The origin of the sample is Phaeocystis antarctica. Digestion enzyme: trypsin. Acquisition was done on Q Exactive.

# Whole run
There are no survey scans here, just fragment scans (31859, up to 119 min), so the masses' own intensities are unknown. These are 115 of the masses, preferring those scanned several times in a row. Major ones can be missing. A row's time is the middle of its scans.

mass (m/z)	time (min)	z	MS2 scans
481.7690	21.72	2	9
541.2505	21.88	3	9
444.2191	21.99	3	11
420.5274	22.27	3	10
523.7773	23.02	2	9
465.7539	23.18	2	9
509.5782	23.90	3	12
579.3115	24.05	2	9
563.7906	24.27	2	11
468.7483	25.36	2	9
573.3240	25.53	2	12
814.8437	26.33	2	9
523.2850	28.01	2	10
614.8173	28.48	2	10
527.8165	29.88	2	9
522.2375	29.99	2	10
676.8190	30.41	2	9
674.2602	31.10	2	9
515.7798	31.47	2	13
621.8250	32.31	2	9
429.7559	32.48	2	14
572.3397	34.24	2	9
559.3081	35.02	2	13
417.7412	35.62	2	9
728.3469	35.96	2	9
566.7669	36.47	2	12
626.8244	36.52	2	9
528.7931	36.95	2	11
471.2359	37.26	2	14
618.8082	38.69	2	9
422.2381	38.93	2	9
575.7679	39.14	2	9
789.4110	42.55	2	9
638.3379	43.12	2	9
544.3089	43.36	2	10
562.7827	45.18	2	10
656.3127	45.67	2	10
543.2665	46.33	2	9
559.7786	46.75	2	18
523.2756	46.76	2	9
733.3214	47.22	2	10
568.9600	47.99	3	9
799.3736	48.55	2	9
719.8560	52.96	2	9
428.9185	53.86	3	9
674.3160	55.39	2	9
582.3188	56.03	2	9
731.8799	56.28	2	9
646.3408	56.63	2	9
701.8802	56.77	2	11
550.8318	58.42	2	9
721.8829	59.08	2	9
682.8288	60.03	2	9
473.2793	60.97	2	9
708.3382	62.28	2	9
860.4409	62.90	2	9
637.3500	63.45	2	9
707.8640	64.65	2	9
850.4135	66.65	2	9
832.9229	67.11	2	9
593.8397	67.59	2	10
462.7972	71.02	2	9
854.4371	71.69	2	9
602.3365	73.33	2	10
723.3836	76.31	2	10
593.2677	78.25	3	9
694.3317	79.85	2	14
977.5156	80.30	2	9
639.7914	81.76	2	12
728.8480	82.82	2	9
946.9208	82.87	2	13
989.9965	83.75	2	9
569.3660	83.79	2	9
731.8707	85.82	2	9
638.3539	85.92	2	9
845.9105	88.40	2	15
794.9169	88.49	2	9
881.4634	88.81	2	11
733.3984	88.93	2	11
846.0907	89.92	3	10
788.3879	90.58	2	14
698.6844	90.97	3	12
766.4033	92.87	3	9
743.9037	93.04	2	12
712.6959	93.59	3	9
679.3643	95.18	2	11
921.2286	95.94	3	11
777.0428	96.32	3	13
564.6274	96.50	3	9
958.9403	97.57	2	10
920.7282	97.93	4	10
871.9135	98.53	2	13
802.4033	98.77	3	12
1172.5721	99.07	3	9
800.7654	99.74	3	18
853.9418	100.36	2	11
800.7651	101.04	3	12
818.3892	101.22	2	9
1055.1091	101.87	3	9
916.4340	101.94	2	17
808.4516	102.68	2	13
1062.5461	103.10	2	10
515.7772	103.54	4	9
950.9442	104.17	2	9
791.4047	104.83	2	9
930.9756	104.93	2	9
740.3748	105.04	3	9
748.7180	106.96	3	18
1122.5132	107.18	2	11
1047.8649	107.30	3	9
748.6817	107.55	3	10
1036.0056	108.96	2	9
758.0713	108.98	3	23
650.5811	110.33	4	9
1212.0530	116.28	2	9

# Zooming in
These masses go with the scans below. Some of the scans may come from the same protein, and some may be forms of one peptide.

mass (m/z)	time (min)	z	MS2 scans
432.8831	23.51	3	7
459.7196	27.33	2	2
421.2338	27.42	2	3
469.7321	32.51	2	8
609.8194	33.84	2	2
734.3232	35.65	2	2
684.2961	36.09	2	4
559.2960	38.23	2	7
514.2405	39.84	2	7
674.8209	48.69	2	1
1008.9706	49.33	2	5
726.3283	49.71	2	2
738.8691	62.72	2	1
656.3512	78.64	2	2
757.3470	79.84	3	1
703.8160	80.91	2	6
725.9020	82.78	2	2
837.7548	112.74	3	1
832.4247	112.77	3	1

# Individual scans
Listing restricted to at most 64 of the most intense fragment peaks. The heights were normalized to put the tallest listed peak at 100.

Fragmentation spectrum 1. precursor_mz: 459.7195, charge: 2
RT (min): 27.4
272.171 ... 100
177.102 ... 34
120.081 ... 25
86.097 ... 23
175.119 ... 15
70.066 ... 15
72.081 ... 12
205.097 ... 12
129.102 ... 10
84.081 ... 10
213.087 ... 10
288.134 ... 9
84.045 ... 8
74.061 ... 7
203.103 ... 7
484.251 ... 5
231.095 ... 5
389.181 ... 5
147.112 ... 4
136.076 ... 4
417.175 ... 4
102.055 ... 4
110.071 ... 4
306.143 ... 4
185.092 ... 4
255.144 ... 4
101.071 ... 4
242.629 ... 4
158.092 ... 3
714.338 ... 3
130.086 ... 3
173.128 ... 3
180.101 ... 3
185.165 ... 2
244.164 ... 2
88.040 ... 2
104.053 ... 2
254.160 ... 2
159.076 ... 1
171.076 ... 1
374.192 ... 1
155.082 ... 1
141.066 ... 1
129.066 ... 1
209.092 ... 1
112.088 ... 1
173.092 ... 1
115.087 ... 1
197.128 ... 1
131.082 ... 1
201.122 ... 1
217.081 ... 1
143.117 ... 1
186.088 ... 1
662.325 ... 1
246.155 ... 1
Candidate peptides: {"GFTEPDPR": "99%"}
Source protein: Homoserine dehydrogenase (PANT1444_LOCUS6602, A0A7S0HGW6)
Ions assigned: 70.066 = imm(P) | 74.061 = imm(T) | 84.045 = imm(E-H2O) | 88.040 = imm(D) | 102.055 = imm(E) | 112.088 = imm(R-NH3) | 120.081 = imm(F) | 158.092 = y1-NH3+ | 175.119 = y1+ | 177.102 = a2+ | 185.092 = int(PD-CO) | 203.103 = int(TE-CO) | 205.097 = b2+ | 213.087 = int(PD) | 231.095 = int(TE) | 242.629 = y4++ | 254.160 = y2-H2O+ | 255.144 = y2-NH3+ | 272.171 = y2+ | 288.134 = b3-H2O+ | 306.143 = b3+ | 417.175 = b4-H2O+ | 484.251 = y4+ | 714.338 = y6+

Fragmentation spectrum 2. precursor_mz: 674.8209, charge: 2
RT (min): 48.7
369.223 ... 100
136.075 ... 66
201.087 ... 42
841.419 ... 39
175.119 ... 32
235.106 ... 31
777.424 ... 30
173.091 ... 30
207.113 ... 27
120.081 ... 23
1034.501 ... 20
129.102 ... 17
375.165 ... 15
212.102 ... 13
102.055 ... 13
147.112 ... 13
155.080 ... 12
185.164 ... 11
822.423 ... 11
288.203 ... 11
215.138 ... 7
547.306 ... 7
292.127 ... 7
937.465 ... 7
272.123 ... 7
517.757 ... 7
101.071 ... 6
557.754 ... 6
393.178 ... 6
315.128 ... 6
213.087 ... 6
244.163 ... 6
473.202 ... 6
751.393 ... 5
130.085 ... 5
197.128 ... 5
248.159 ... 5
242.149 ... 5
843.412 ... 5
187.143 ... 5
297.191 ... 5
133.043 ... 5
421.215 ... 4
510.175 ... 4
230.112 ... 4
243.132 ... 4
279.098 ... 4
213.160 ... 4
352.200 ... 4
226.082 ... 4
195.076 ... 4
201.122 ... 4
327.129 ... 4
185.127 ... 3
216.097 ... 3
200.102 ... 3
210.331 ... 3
Candidate peptides: {"AENPDAGFGELTK": "99%"}
Source protein: HMG box domain-containing protein (PANT1444_LOCUS9075, A0A7S0EI77)
Ions assigned: 102.055 = imm(E) | 120.081 = imm(F) | 129.102 = y1-H2O+ | 130.085 = y1-NH3+ | 147.112 = y1+ | 173.091 = a2+ | 201.087 = b2+ | 248.159 = y2+ | 315.128 = b3+ | 327.129 = int(NPD) | 510.175 = b5-NH3+ | 517.757 = y10++ | 547.306 = y5+ | 751.393 = y7+ | 822.423 = y8+ | 937.465 = y9+ | 1034.501 = y10+

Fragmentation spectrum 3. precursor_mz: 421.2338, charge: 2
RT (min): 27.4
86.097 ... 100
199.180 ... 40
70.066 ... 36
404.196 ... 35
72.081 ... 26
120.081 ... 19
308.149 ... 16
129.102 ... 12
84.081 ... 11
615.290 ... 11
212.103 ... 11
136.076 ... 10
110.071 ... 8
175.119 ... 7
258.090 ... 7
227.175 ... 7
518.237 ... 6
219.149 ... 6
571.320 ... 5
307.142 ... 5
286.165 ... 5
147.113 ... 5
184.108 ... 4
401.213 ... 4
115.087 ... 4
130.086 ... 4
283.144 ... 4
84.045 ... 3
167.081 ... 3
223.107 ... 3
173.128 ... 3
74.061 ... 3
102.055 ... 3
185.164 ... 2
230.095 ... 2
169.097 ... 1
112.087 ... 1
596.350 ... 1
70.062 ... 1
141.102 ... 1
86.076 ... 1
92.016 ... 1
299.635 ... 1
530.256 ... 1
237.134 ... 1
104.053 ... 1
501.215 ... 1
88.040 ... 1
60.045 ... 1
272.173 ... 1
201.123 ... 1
Candidate peptides: {"LIPNPC(cam)K": "99%"}
Source protein: 20 kDa chaperonin, chloroplastic (PANT1444_LOCUS5317, A0A7S0E8L6)
Ions assigned: 70.066 = imm(P) | 84.081 = imm(K-NH3) | 86.097 = imm(L/I) | 129.102 = y1-H2O+ | 130.086 = y1-NH3+ | 147.113 = y1+ | 184.108 = int(PN-CO) | 199.180 = a2+ | 212.103 = int(PN) | 227.175 = b2+ | 230.095 = int(PC(cam)-CO) | 258.090 = int(PC(cam)) | 299.635 = y5-NH3++ | 307.142 = y2+ | 308.149 = y5++ | 404.196 = y3+ | 501.215 = y4-NH3+ | 518.237 = y4+ | 615.290 = y5+

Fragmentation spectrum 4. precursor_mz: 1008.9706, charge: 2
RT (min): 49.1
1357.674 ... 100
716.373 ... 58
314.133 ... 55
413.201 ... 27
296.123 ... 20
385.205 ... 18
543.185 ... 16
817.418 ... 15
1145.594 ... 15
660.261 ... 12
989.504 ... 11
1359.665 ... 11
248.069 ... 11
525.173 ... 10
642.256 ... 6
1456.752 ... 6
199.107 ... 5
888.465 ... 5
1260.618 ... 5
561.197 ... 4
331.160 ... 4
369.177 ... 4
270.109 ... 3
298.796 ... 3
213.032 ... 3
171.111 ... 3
Candidate peptides: no reliable match

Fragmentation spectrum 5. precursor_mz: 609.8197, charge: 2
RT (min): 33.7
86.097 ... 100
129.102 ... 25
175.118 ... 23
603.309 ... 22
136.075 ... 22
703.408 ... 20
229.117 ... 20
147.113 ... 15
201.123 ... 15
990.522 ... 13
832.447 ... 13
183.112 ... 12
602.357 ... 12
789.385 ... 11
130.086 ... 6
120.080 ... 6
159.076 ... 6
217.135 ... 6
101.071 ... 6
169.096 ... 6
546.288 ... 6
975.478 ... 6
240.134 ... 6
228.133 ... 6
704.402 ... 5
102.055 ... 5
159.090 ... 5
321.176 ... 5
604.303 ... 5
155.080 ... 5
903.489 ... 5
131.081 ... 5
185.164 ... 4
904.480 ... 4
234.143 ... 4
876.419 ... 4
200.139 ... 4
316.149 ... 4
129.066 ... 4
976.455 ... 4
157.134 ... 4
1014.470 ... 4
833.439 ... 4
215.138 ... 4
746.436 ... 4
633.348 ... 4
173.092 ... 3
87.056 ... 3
Candidate peptides: {"LDSAETGTGLVR": "99%"}
Source protein: Peptidase S8/S53 domain-containing protein (PANT1444_LOCUS701, A0A7S0HBK3)
Ions assigned: 86.097 = imm(L/I) | 102.055 = imm(E) | 131.081 = int(SA-CO) | 159.076 = int(SA) | 175.118 = y1+ | 201.123 = a2+ | 229.117 = b2+ | 316.149 = b3+ | 602.357 = y6+ | 703.408 = y7+ | 832.447 = y8+ | 903.489 = y9+ | 990.522 = y10+

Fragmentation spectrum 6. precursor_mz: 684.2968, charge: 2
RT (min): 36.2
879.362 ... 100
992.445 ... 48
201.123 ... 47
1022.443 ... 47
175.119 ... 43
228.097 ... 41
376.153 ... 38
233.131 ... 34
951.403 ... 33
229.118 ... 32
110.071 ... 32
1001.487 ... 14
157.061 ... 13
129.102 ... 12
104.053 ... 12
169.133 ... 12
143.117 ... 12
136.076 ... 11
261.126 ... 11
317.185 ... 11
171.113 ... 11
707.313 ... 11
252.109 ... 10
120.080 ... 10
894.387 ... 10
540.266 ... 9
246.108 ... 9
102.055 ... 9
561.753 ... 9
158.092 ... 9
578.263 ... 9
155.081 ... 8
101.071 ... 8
Candidate peptides: {"DIM(ox)IGDEC(cam)TAAR": "99%"}
Source protein: Actin-related protein 2 (PANT1444_LOCUS11804, A0A7S0ES19)
Ions assigned: 102.055 = imm(E) | 104.053 = imm(M) | 143.117 = int(IG-CO) | 158.092 = y1-NH3+ | 171.113 = int(IG) | 175.119 = y1+ | 201.123 = a2+ | 229.118 = b2+ | 233.131 = int(IM(ox)-CO) | 261.126 = int(IM(ox)) | 376.153 = b3+ | 707.313 = y6+ | 879.362 = y8+ | 992.445 = y9+

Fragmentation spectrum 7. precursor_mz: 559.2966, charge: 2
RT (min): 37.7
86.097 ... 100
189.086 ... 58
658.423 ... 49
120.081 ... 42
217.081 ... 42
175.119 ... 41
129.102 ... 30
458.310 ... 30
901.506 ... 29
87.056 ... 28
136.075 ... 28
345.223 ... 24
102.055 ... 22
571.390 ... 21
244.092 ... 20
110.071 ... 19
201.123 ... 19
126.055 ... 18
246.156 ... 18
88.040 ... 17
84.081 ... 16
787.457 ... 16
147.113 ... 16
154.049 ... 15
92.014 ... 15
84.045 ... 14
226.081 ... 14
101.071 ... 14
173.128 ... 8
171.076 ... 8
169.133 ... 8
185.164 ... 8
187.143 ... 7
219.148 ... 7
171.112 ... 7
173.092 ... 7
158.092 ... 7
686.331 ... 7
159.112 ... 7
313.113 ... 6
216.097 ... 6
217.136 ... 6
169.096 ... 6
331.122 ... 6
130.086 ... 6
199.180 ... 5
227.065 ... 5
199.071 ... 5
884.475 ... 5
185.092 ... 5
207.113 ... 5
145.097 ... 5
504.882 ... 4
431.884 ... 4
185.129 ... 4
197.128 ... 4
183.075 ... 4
Candidate peptides: {"SENESLLVAR": "99%"}
Source protein: Small ribosomal subunit protein uS3c (rps3, G9FI69)
Ions assigned: 84.045 = imm(E-H2O) | 86.097 = imm(L/I) | 87.056 = imm(N) | 102.055 = imm(E) | 158.092 = y1-NH3+ | 171.112 = int(VA) | 173.128 = int(SL-CO) | 175.119 = y1+ | 189.086 = a2+ | 199.071 = b2-H2O+ | 201.123 = int(SL) | 216.097 = int(EN-CO) | 217.081 = b2+ | 226.081 = int(EN-H2O) | 244.092 = int(EN) | 246.156 = y2+ | 313.113 = b3-H2O+ | 331.122 = b3+ | 345.223 = y3+ | 458.310 = y4+ | 571.390 = y5+ | 658.423 = y6+ | 787.457 = y7+ | 884.475 = y8-NH3+ | 901.506 = y8+

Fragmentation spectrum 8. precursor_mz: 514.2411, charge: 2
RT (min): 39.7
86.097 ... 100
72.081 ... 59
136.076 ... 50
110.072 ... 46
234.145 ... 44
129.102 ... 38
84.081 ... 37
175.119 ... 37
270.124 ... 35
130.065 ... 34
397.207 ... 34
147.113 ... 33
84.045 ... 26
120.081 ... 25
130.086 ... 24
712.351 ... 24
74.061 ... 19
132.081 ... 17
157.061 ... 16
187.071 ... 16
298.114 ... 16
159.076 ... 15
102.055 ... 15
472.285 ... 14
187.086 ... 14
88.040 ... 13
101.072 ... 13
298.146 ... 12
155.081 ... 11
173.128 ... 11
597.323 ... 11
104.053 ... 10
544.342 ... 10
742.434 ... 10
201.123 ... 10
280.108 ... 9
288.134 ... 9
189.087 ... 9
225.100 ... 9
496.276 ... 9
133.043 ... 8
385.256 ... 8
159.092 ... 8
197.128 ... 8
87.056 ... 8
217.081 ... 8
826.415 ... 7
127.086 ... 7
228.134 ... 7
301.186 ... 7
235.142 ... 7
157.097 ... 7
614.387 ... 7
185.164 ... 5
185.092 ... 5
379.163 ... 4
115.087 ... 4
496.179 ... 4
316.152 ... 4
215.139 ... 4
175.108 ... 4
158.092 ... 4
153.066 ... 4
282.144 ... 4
Candidate peptides: {"EWDTVYSK": "95%"}
Source protein: Small ribosomal subunit protein uS3c (rps3, G9FI69)
Ions assigned: 72.081 = imm(V) | 74.061 = imm(T) | 84.045 = imm(E-H2O) | 84.081 = imm(K-NH3) | 88.040 = imm(D) | 102.055 = a1+ | 129.102 = y1-H2O+ | 130.086 = y1-NH3+ | 136.076 = imm(Y) | 147.113 = y1+ | 159.092 = imm(W) | 234.145 = y2+ | 288.134 = a2+ | 316.152 = int(DTV) | 397.207 = y3+ | 496.276 = y4+ | 597.323 = y5+ | 712.351 = y6+

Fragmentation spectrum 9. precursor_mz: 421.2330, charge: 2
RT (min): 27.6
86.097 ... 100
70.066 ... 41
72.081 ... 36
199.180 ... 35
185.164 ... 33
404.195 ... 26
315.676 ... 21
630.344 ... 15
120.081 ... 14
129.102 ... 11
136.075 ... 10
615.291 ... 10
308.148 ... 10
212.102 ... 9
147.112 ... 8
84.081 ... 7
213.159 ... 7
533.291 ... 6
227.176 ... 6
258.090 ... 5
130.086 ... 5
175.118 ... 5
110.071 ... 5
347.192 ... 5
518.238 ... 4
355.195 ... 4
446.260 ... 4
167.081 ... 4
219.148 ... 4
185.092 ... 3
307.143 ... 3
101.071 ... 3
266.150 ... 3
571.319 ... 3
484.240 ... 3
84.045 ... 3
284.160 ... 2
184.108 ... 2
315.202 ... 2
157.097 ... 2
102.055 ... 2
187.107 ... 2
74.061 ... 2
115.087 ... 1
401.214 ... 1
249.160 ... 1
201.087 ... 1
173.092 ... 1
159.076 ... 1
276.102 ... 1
The same precursor as scan 3 and at about the same time. Shared peaks include scan 3's b2+, y1+, y2+, y3+, y4+, y5+ and y5++.
Candidate peptides: {"LIPNPC(cam)K": "99%"}
Source protein: 20 kDa chaperonin, chloroplastic (PANT1444_LOCUS5317, A0A7S0E8L6)
Ions assigned: 70.066 = imm(P) | 84.081 = imm(K-NH3) | 86.097 = imm(L/I) | 129.102 = y1-H2O+ | 130.086 = y1-NH3+ | 147.112 = y1+ | 184.108 = int(PN-CO) | 199.180 = a2+ | 212.102 = int(PN) | 227.176 = b2+ | 258.090 = int(PC(cam)) | 307.143 = y2+ | 308.148 = y5++ | 404.195 = y3+ | 518.238 = y4+ | 615.291 = y5+

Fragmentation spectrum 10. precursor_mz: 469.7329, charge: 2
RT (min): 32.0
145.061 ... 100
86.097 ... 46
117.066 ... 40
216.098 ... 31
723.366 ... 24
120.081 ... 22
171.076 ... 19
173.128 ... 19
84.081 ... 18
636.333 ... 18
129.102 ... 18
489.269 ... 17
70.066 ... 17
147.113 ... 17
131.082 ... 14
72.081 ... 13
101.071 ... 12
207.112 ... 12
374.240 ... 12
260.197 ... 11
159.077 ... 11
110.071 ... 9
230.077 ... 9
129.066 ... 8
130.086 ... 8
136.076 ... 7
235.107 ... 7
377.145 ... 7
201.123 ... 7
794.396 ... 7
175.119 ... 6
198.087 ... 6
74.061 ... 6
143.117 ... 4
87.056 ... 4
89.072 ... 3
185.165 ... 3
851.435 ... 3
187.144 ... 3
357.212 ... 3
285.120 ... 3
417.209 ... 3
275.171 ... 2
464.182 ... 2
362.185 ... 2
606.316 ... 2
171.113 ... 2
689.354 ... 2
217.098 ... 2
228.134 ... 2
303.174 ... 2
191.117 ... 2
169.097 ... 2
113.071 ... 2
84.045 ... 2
Candidate peptides: {"SGASFDNLK": "99%"}
Source protein: Uncharacterized protein (PANT1444_LOCUS14350, A0A7S0EX36)
Ions assigned: 84.081 = imm(K-NH3) | 86.097 = imm(L/I) | 87.056 = imm(N) | 101.071 = int(GA-CO) | 117.066 = a2+ | 120.081 = imm(F) | 129.066 = int(GA) | 129.102 = y1-H2O+ | 130.086 = y1-NH3+ | 131.082 = int(AS-CO) | 145.061 = b2+ | 147.113 = y1+ | 159.077 = int(AS) | 198.087 = b3-H2O+ | 207.112 = int(SF-CO) | 216.098 = b3+ | 217.098 = int(SF-H2O) | 228.134 = int(NL) | 230.077 = int(DN) | 235.107 = int(SF) | 260.197 = y2+ | 285.120 = b4-H2O+ | 357.212 = y3-NH3+ | 362.185 = y6++ | 374.240 = y3+ | 377.145 = int(FDN) | 417.209 = y8-H2O++ | 489.269 = y4+ | 636.333 = y5+ | 723.366 = y6+ | 794.396 = y7+ | 851.435 = y8+

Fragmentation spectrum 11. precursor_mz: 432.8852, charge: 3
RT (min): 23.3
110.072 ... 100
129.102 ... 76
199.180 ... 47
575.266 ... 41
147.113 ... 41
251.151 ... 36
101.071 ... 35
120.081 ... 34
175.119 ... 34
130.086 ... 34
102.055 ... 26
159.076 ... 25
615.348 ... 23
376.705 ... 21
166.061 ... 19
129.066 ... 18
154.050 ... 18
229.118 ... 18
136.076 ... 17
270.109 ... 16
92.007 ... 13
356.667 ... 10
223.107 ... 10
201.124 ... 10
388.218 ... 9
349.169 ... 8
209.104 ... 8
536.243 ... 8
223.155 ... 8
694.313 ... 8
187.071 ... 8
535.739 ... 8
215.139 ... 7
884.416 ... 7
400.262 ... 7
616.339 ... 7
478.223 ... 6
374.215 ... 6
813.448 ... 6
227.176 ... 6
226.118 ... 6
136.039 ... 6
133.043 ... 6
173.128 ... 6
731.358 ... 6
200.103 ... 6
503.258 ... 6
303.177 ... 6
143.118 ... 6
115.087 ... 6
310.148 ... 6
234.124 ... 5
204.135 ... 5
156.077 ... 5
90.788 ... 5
Candidate peptides: {"ILDATAHPESDK": "99%"}
Source protein: tRNA-binding domain-containing protein (PANT1444_LOCUS18764, A0A7S0I019)
Ions assigned: 102.055 = imm(E) | 110.072 = imm(H) | 129.102 = y1-H2O+ | 130.086 = y1-NH3+ | 147.113 = y1+ | 199.180 = a2+ | 227.176 = b2+ | 349.169 = y3+ | 356.667 = y6++ | 478.223 = y4+ | 535.739 = y10++ | 536.243 = y10++ iso1 | 575.266 = y5+ | 694.313 = y6-H2O+ | 884.416 = y8+

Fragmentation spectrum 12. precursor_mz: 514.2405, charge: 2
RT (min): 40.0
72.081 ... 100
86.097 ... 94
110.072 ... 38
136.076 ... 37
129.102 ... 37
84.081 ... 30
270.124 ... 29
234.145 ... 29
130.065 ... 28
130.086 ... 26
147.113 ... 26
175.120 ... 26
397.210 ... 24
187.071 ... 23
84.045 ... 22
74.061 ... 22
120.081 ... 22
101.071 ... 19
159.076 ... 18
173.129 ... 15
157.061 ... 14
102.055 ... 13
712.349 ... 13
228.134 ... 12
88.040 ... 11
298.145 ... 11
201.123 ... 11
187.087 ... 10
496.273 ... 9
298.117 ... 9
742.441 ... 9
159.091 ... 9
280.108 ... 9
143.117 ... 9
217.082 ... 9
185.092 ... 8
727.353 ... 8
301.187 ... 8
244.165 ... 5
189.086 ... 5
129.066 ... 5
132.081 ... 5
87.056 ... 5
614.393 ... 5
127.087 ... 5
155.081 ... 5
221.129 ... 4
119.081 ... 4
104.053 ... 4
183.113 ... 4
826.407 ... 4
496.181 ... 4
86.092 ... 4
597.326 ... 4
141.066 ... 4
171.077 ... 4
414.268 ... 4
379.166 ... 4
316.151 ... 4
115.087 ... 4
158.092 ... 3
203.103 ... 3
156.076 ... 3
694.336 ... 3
The same precursor as scan 8 and at about the same time. Recurring here: scan 8's y1+, y2+, y3+, y4+, y5+ and y6+.
Candidate peptides: {"EWDTVYSK": "98%"}
Source protein: Small ribosomal subunit protein uS3c (rps3, G9FI69)
Ions assigned: 72.081 = imm(V) | 74.061 = imm(T) | 84.045 = imm(E-H2O) | 84.081 = imm(K-NH3) | 88.040 = imm(D) | 102.055 = a1+ | 129.102 = y1-H2O+ | 130.086 = y1-NH3+ | 136.076 = imm(Y) | 147.113 = y1+ | 159.091 = imm(W) | 234.145 = y2+ | 298.117 = b2-H2O+ | 316.151 = int(DTV) | 397.210 = y3+ | 496.273 = y4+ | 597.326 = y5+ | 694.336 = y6-H2O+ | 712.349 = y6+

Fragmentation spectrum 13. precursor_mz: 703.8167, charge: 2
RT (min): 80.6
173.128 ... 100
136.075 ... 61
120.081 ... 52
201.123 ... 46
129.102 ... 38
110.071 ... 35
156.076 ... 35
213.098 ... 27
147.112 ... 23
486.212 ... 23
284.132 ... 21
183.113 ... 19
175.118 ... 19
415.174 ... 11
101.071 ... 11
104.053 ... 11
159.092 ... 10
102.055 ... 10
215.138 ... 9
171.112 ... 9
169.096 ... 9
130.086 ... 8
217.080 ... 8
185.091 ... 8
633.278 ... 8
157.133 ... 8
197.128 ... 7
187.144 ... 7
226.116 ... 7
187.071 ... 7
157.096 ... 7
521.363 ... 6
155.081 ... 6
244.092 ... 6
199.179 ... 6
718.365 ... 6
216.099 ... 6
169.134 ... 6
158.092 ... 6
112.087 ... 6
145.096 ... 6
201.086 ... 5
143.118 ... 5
Candidate peptides: {"SLTDEDLFAMAGH": "99%"}
Source protein: Photosystem II cytochrome c550 (psbV, G9FI61)
Ions assigned: 102.055 = imm(E) | 104.053 = imm(M) | 110.071 = imm(H) | 120.081 = imm(F) | 156.076 = y1+ | 173.128 = a2+ | 183.113 = b2-H2O+ | 187.144 = int(LT-CO) | 197.128 = int(LT-H2O) | 201.123 = b2+ | 213.098 = y2+ | 215.138 = int(LT) | 217.080 = int(TD) | 284.132 = y3+ | 415.174 = y4+ | 486.212 = y5+ | 633.278 = y6+

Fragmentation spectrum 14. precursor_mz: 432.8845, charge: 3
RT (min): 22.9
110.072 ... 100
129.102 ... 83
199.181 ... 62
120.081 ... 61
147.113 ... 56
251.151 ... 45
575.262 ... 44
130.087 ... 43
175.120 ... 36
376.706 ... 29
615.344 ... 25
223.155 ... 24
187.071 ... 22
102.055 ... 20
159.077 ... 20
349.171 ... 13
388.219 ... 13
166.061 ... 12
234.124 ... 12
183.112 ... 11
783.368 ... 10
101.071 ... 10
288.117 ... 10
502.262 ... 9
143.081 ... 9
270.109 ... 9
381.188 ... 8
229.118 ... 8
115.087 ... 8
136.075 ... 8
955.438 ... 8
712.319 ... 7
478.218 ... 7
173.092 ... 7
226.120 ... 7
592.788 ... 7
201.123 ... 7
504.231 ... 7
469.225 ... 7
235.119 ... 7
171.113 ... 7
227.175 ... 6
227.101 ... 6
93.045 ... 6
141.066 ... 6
Same precursor as scan 11 and at about the same time. Shared peaks include that scan's b2+, y1+, y3+, y4+ and y5+.
Candidate peptides: {"ILDATAHPESDK": "99%"}
Source protein: tRNA-binding domain-containing protein (PANT1444_LOCUS18764, A0A7S0I019)
Ions assigned: 102.055 = imm(E) | 110.072 = imm(H) | 129.102 = y1-H2O+ | 130.087 = y1-NH3+ | 147.113 = y1+ | 199.181 = a2+ | 227.175 = b2+ | 270.109 = int(DAT-H2O) | 288.117 = int(DAT) | 349.171 = y3+ | 381.188 = int(ATAH) | 469.225 = y9-H2O++ | 478.218 = y4+ | 575.262 = y5+ | 712.319 = y6+ | 783.368 = y7+ | 955.438 = y9+

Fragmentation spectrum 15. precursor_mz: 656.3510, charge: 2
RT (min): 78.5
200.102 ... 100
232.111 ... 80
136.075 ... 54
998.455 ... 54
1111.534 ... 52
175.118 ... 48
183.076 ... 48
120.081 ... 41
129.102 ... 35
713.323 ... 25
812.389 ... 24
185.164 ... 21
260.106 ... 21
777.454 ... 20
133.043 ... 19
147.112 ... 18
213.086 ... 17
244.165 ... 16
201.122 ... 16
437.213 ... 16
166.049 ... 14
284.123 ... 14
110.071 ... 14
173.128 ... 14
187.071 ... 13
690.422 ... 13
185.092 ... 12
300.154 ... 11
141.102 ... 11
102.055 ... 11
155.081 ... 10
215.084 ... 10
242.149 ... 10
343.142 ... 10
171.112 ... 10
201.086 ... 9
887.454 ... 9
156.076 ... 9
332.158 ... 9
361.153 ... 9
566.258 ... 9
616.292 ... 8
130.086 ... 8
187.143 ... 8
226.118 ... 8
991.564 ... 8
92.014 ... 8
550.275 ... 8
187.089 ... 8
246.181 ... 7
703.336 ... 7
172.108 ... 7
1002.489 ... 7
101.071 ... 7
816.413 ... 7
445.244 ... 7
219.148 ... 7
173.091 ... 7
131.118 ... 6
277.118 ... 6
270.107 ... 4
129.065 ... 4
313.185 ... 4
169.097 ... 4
Candidate peptides: {"LVPDALSDWAPK": "90%"}
Source protein: Homoserine dehydrogenase (PANT1444_LOCUS6602, A0A7S0HGW6)
Ions assigned: 129.102 = y1-H2O+ | 130.086 = y1-NH3+ | 147.112 = y1+ | 185.164 = a2+ | 244.165 = y2+ | 550.275 = y10++ | 703.336 = y6+ | 816.413 = y7+ | 887.454 = y8+ | 1002.489 = y9+

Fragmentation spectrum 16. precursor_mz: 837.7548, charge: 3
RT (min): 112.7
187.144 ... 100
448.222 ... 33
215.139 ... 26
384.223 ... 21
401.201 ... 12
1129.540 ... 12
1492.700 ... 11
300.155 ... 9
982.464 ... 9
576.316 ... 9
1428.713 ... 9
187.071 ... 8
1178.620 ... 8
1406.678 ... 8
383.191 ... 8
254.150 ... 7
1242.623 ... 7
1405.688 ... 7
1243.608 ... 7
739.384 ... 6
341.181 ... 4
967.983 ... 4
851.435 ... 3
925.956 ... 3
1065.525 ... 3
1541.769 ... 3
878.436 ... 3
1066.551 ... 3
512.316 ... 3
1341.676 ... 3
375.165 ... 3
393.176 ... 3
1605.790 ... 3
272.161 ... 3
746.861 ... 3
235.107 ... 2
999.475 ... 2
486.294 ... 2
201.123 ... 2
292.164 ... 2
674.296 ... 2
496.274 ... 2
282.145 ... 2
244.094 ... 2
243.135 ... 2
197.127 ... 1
Candidate peptides: {"TIEGIFSGTLSYLFNEYKPGM(ox)K": "98%"}
Source protein: Homoserine dehydrogenase (PANT1444_LOCUS6602, A0A7S0HGW6)
Ions assigned: 187.071 = int(EG) | 187.144 = a2+ | 197.127 = b2-H2O+ | 201.123 = int(LS) | 215.139 = b2+ | 235.107 = int(FS) | 243.135 = int(IE) | 244.094 = int(NE) | 254.150 = int(GTL-H2O) | 272.161 = int(GTL) | 282.145 = int(IEG-H2O) | 292.164 = int(YK) | 300.155 = int(IEG) | 383.191 = b4-H2O+ | 384.223 = y4-CH4SO+ | 393.176 = int(FSGT) | 401.201 = b4+ | 448.222 = y4+ | 496.274 = b5-H2O+ | 512.316 = y5-CH4SO+ | 576.316 = y5+ | 739.384 = y6+ | 746.861 = y12++ | 925.956 = y16++ | 982.464 = y8+ | 999.475 = y17++ | 1129.540 = y9+ | 1178.620 = y10-CH4SO+ | 1242.623 = y10+ | 1341.676 = y11-CH4SO+ | 1405.688 = y11+ | 1428.713 = y12-CH4SO+ | 1492.700 = y12+ | 1605.790 = y13+

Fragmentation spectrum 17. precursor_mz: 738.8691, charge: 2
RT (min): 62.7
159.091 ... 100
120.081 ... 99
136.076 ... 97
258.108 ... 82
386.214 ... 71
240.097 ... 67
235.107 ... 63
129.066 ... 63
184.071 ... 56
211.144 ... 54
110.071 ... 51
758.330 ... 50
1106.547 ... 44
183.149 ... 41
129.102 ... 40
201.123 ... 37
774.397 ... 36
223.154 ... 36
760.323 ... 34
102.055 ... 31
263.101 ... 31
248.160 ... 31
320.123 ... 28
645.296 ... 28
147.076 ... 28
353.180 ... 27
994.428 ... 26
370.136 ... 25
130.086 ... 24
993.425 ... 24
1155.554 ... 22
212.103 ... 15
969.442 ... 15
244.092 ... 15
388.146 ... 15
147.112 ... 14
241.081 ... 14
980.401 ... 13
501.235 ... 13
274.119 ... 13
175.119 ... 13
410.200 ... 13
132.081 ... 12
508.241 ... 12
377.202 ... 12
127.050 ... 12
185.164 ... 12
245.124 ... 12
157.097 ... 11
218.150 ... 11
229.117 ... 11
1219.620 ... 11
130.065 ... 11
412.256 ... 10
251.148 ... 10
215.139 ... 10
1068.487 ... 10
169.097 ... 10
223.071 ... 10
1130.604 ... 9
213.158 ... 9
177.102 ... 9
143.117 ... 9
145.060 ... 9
Candidate peptides: {"EQIGFQDAEQLAK": "90%"}
Source protein: Uncharacterized protein (PANT1444_LOCUS19705, A0A7S0I2D7)
Ions assigned: 102.055 = a1+ | 120.081 = imm(F) | 129.102 = y1-H2O+ | 130.086 = y1-NH3+ | 147.112 = y1+ | 201.123 = y2-NH3+ | 218.150 = y2+ | 240.097 = b2-H2O+ | 241.081 = b2-NH3+ | 258.108 = b2+ | 353.180 = b3-H2O+ | 410.200 = b4-H2O+ | 774.397 = y7+ | 1106.547 = y10+ | 1219.620 = y11+

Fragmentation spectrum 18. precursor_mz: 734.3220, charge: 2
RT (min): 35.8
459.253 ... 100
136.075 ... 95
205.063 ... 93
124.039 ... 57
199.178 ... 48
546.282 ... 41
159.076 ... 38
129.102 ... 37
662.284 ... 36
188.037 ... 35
Candidate peptides: {"GM(ox)LDTC(cam)DLSPGGTK": "60%"}
Source protein: HMG box domain-containing protein (PANT1444_LOCUS9075, A0A7S0EI77), if the peptide is right
Ions assigned: 129.102 = y1-H2O+ | 159.076 = int(GT) | 205.063 = b2+ | 459.253 = y5+ | 546.282 = y6+

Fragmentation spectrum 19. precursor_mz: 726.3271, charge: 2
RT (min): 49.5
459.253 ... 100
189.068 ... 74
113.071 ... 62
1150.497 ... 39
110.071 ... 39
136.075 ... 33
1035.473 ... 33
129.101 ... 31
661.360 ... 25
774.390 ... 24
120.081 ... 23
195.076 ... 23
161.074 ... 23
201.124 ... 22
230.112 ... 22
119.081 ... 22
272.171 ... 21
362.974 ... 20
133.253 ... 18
Candidate peptides: {"GMLDTC(cam)DLSPGGTK": "90%"}
Source protein: HMG box domain-containing protein (PANT1444_LOCUS9075, A0A7S0EI77)
Ions assigned: 129.101 = y1-H2O+ | 161.074 = a2+ | 189.068 = b2+ | 201.124 = int(LS) | 459.253 = y5+ | 774.390 = y8+ | 1035.473 = y10+ | 1150.497 = y11+

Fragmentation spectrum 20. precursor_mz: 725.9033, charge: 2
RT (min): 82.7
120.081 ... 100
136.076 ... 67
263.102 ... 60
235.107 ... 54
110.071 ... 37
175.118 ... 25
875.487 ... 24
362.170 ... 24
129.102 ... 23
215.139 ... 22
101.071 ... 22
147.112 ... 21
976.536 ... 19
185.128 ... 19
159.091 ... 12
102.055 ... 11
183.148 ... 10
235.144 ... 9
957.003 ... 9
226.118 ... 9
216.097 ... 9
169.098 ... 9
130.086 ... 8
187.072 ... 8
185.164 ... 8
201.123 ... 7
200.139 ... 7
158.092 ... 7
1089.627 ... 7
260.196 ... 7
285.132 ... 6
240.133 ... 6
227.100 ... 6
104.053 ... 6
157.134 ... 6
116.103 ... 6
Candidate peptides: {"DFVLTPQQYVLK": "99%"}
Source protein: Peptidase A1 domain-containing protein (PANT1444_LOCUS971, A0A6T7MWQ6)
Ions assigned: 101.071 = imm(Q) | 120.081 = imm(F) | 129.102 = y1-H2O+ | 130.086 = y1-NH3+ | 136.076 = imm(Y) | 147.112 = y1+ | 215.139 = int(LT) | 226.118 = int(PQ) | 235.107 = a2+ | 260.196 = y2+ | 263.102 = b2+ | 362.170 = b3+ | 976.536 = y8+ | 1089.627 = y9+

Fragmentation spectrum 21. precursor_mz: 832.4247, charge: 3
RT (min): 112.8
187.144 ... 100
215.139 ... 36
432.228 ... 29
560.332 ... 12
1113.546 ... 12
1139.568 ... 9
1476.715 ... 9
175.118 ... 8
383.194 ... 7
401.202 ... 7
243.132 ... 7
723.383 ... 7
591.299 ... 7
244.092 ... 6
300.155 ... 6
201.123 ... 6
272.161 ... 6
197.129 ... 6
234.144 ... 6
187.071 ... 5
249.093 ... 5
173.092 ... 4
Relative to scan 16, this peptide measures about 15.99 Da lighter. Shared peaks include that scan's b2+ and b4+. Moved by the same mass: that scan's y4+ to 432.228, y5+ to 560.332, y6+ to 723.383, y9+ to 1113.546, y12+ to 1476.715.
Candidate peptides: {"TIEGIFSGTLSYLFNEYKPGMK": "90%"}
Source protein: Homoserine dehydrogenase (PANT1444_LOCUS6602, A0A7S0HGW6)
Ions assigned: 187.071 = int(EG) | 187.144 = a2+ | 197.129 = b2-H2O+ | 201.123 = int(LS) | 215.139 = b2+ | 243.132 = int(IE) | 244.092 = int(NE) | 272.161 = int(GTL) | 300.155 = int(IEG) | 383.194 = b4-H2O+ | 401.202 = b4+ | 432.228 = y4+ | 560.332 = y5+ | 723.383 = y6+ | 1113.546 = y9+ | 1476.715 = y12+

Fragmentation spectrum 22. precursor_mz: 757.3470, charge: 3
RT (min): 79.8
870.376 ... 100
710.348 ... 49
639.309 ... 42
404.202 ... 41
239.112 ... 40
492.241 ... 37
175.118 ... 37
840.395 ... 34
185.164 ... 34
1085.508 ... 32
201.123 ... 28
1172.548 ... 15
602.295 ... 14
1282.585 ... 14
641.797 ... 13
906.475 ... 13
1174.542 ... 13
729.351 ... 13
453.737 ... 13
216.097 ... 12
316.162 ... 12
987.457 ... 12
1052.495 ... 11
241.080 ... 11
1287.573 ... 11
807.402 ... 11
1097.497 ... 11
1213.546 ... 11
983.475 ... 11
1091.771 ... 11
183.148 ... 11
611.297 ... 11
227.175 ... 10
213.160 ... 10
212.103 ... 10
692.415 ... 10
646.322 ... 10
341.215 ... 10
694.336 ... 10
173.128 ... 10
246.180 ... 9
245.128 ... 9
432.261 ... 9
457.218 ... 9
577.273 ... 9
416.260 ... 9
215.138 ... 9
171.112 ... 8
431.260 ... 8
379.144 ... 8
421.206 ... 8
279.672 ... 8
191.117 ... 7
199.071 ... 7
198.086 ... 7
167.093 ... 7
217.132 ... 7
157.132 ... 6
Candidate peptides: {"THPFAGTQFADNIC(cam)AFSTER": "99%"}
Source protein: Homoserine dehydrogenase (PANT1444_LOCUS6602, A0A7S0HGW6)
Ions assigned: 175.118 = y1+ | 217.132 = int(PF-CO) | 239.112 = b2+ | 245.128 = int(PF) | 316.162 = int(PFA) | 379.144 = int(C(cam)AF) | 492.241 = y4+ | 602.295 = int(PFAGTQ) | 611.297 = b6+ | 639.309 = y5+ | 694.336 = b7-H2O+ | 710.348 = y6+ | 840.395 = b8+ | 870.376 = y7+ | 983.475 = y8+ | 987.457 = b9+ | 1097.497 = y9+ | 1287.573 = b12+

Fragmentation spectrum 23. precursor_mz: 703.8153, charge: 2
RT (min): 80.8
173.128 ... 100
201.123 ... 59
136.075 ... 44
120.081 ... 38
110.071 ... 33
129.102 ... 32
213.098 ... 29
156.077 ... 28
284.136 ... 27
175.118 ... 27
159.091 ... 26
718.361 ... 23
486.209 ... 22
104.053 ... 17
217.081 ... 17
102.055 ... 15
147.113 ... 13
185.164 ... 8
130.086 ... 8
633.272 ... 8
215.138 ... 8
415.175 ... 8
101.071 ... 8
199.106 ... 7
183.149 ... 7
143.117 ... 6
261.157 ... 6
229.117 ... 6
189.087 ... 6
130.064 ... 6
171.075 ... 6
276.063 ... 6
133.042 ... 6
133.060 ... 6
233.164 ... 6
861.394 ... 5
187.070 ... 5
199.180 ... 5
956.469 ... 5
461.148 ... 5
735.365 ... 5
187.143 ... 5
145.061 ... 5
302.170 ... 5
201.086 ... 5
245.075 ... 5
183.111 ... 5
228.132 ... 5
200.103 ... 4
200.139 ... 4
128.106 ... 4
The same precursor as scan 13 and at about the same time. Recurring here: scan 13's b2+, y1+, y2+, y3+, y4+, y5+ and y6+.
Candidate peptides: {"SLTDEDLFAMAGH": "99%"}
Source protein: Photosystem II cytochrome c550 (psbV, G9FI61)
Ions assigned: 102.055 = imm(E) | 104.053 = imm(M) | 110.071 = imm(H) | 120.081 = imm(F) | 156.077 = y1+ | 173.128 = a2+ | 183.111 = b2-H2O+ | 187.143 = int(LT-CO) | 189.087 = int(TD-CO) | 201.123 = b2+ | 213.098 = y2+ | 215.138 = int(LT) | 217.081 = int(TD) | 229.117 = int(DL) | 233.164 = int(LF-CO) | 245.075 = int(DE) | 261.157 = int(LF) | 284.136 = y3+ | 302.170 = b3+ | 415.175 = y4+ | 461.148 = int(TDED) | 486.209 = y5+ | 633.272 = y6+ | 861.394 = y8+

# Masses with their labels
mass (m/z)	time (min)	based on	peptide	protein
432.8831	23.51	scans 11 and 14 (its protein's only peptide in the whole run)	ILDATAHPESDK	tRNA-binding domain-containing protein (A0A7S0I019) (rests on one peptide)
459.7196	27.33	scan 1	GFTEPDPR	Homoserine dehydrogenase (A0A7S0HGW6)
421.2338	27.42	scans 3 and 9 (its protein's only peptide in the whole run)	LIPNPC(cam)K	20 kDa chaperonin, chloroplastic (A0A7S0E8L6) (rests on one peptide)
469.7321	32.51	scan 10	SGASFDNLK	Uncharacterized protein (A0A7S0EX36)
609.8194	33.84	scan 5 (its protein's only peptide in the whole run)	LDSAETGTGLVR	Peptidase S8/S53 domain-containing protein (A0A7S0HBK3) (rests on one peptide)
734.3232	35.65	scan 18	GM(ox)LDTC(cam)DLSPGGTK (uncertain)	HMG box domain-containing protein (A0A7S0EI77), if the peptide is right
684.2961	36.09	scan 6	DIM(ox)IGDEC(cam)TAAR	Actin-related protein 2 (A0A7S0ES19)
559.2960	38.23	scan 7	SENESLLVAR	rps3
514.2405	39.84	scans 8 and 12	EWDTVYSK	rps3
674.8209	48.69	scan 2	AENPDAGFGELTK	HMG box domain-containing protein (A0A7S0EI77)
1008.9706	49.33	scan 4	unknown	-
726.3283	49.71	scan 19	GMLDTC(cam)DLSPGGTK	HMG box domain-containing protein (A0A7S0EI77)
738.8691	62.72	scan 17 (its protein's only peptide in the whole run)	EQIGFQDAEQLAK	Uncharacterized protein (A0A7S0I2D7) (rests on one peptide)
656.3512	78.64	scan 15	LVPDALSDWAPK	Homoserine dehydrogenase (A0A7S0HGW6)
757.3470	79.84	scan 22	THPFAGTQFADNIC(cam)AFSTER	Homoserine dehydrogenase (A0A7S0HGW6)
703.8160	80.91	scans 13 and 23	SLTDEDLFAMAGH	psbV
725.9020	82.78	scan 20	DFVLTPQQYVLK	Peptidase A1 domain-containing protein (A0A6T7MWQ6)
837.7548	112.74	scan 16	TIEGIFSGTLSYLFNEYKPGM(ox)K	Homoserine dehydrogenase (A0A7S0HGW6)
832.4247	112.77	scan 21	TIEGIFSGTLSYLFNEYKPGMK	Homoserine dehydrogenase (A0A7S0HGW6)

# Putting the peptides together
- Scans 1, 15, 16, 21 and 22: 4 peptides of Homoserine dehydrogenase (PANT1444_LOCUS6602, A0A7S0HGW6). These scans cover residues 232-253, 265-272, 305-316 and 373-392 of its 425 residues.
- Scans 2 and 19: 2 peptides of HMG box domain-containing protein (PANT1444_LOCUS9075, A0A7S0EI77). These scans cover residues 128-141 and 217-229 of its 304 residues. Scan 18 may belong here too.
- Scans 7, 8 and 12: 2 peptides of Small ribosomal subunit protein uS3c (rps3, G9FI69). These scans cover residues 46-53 and 117-126 of its 218 residues.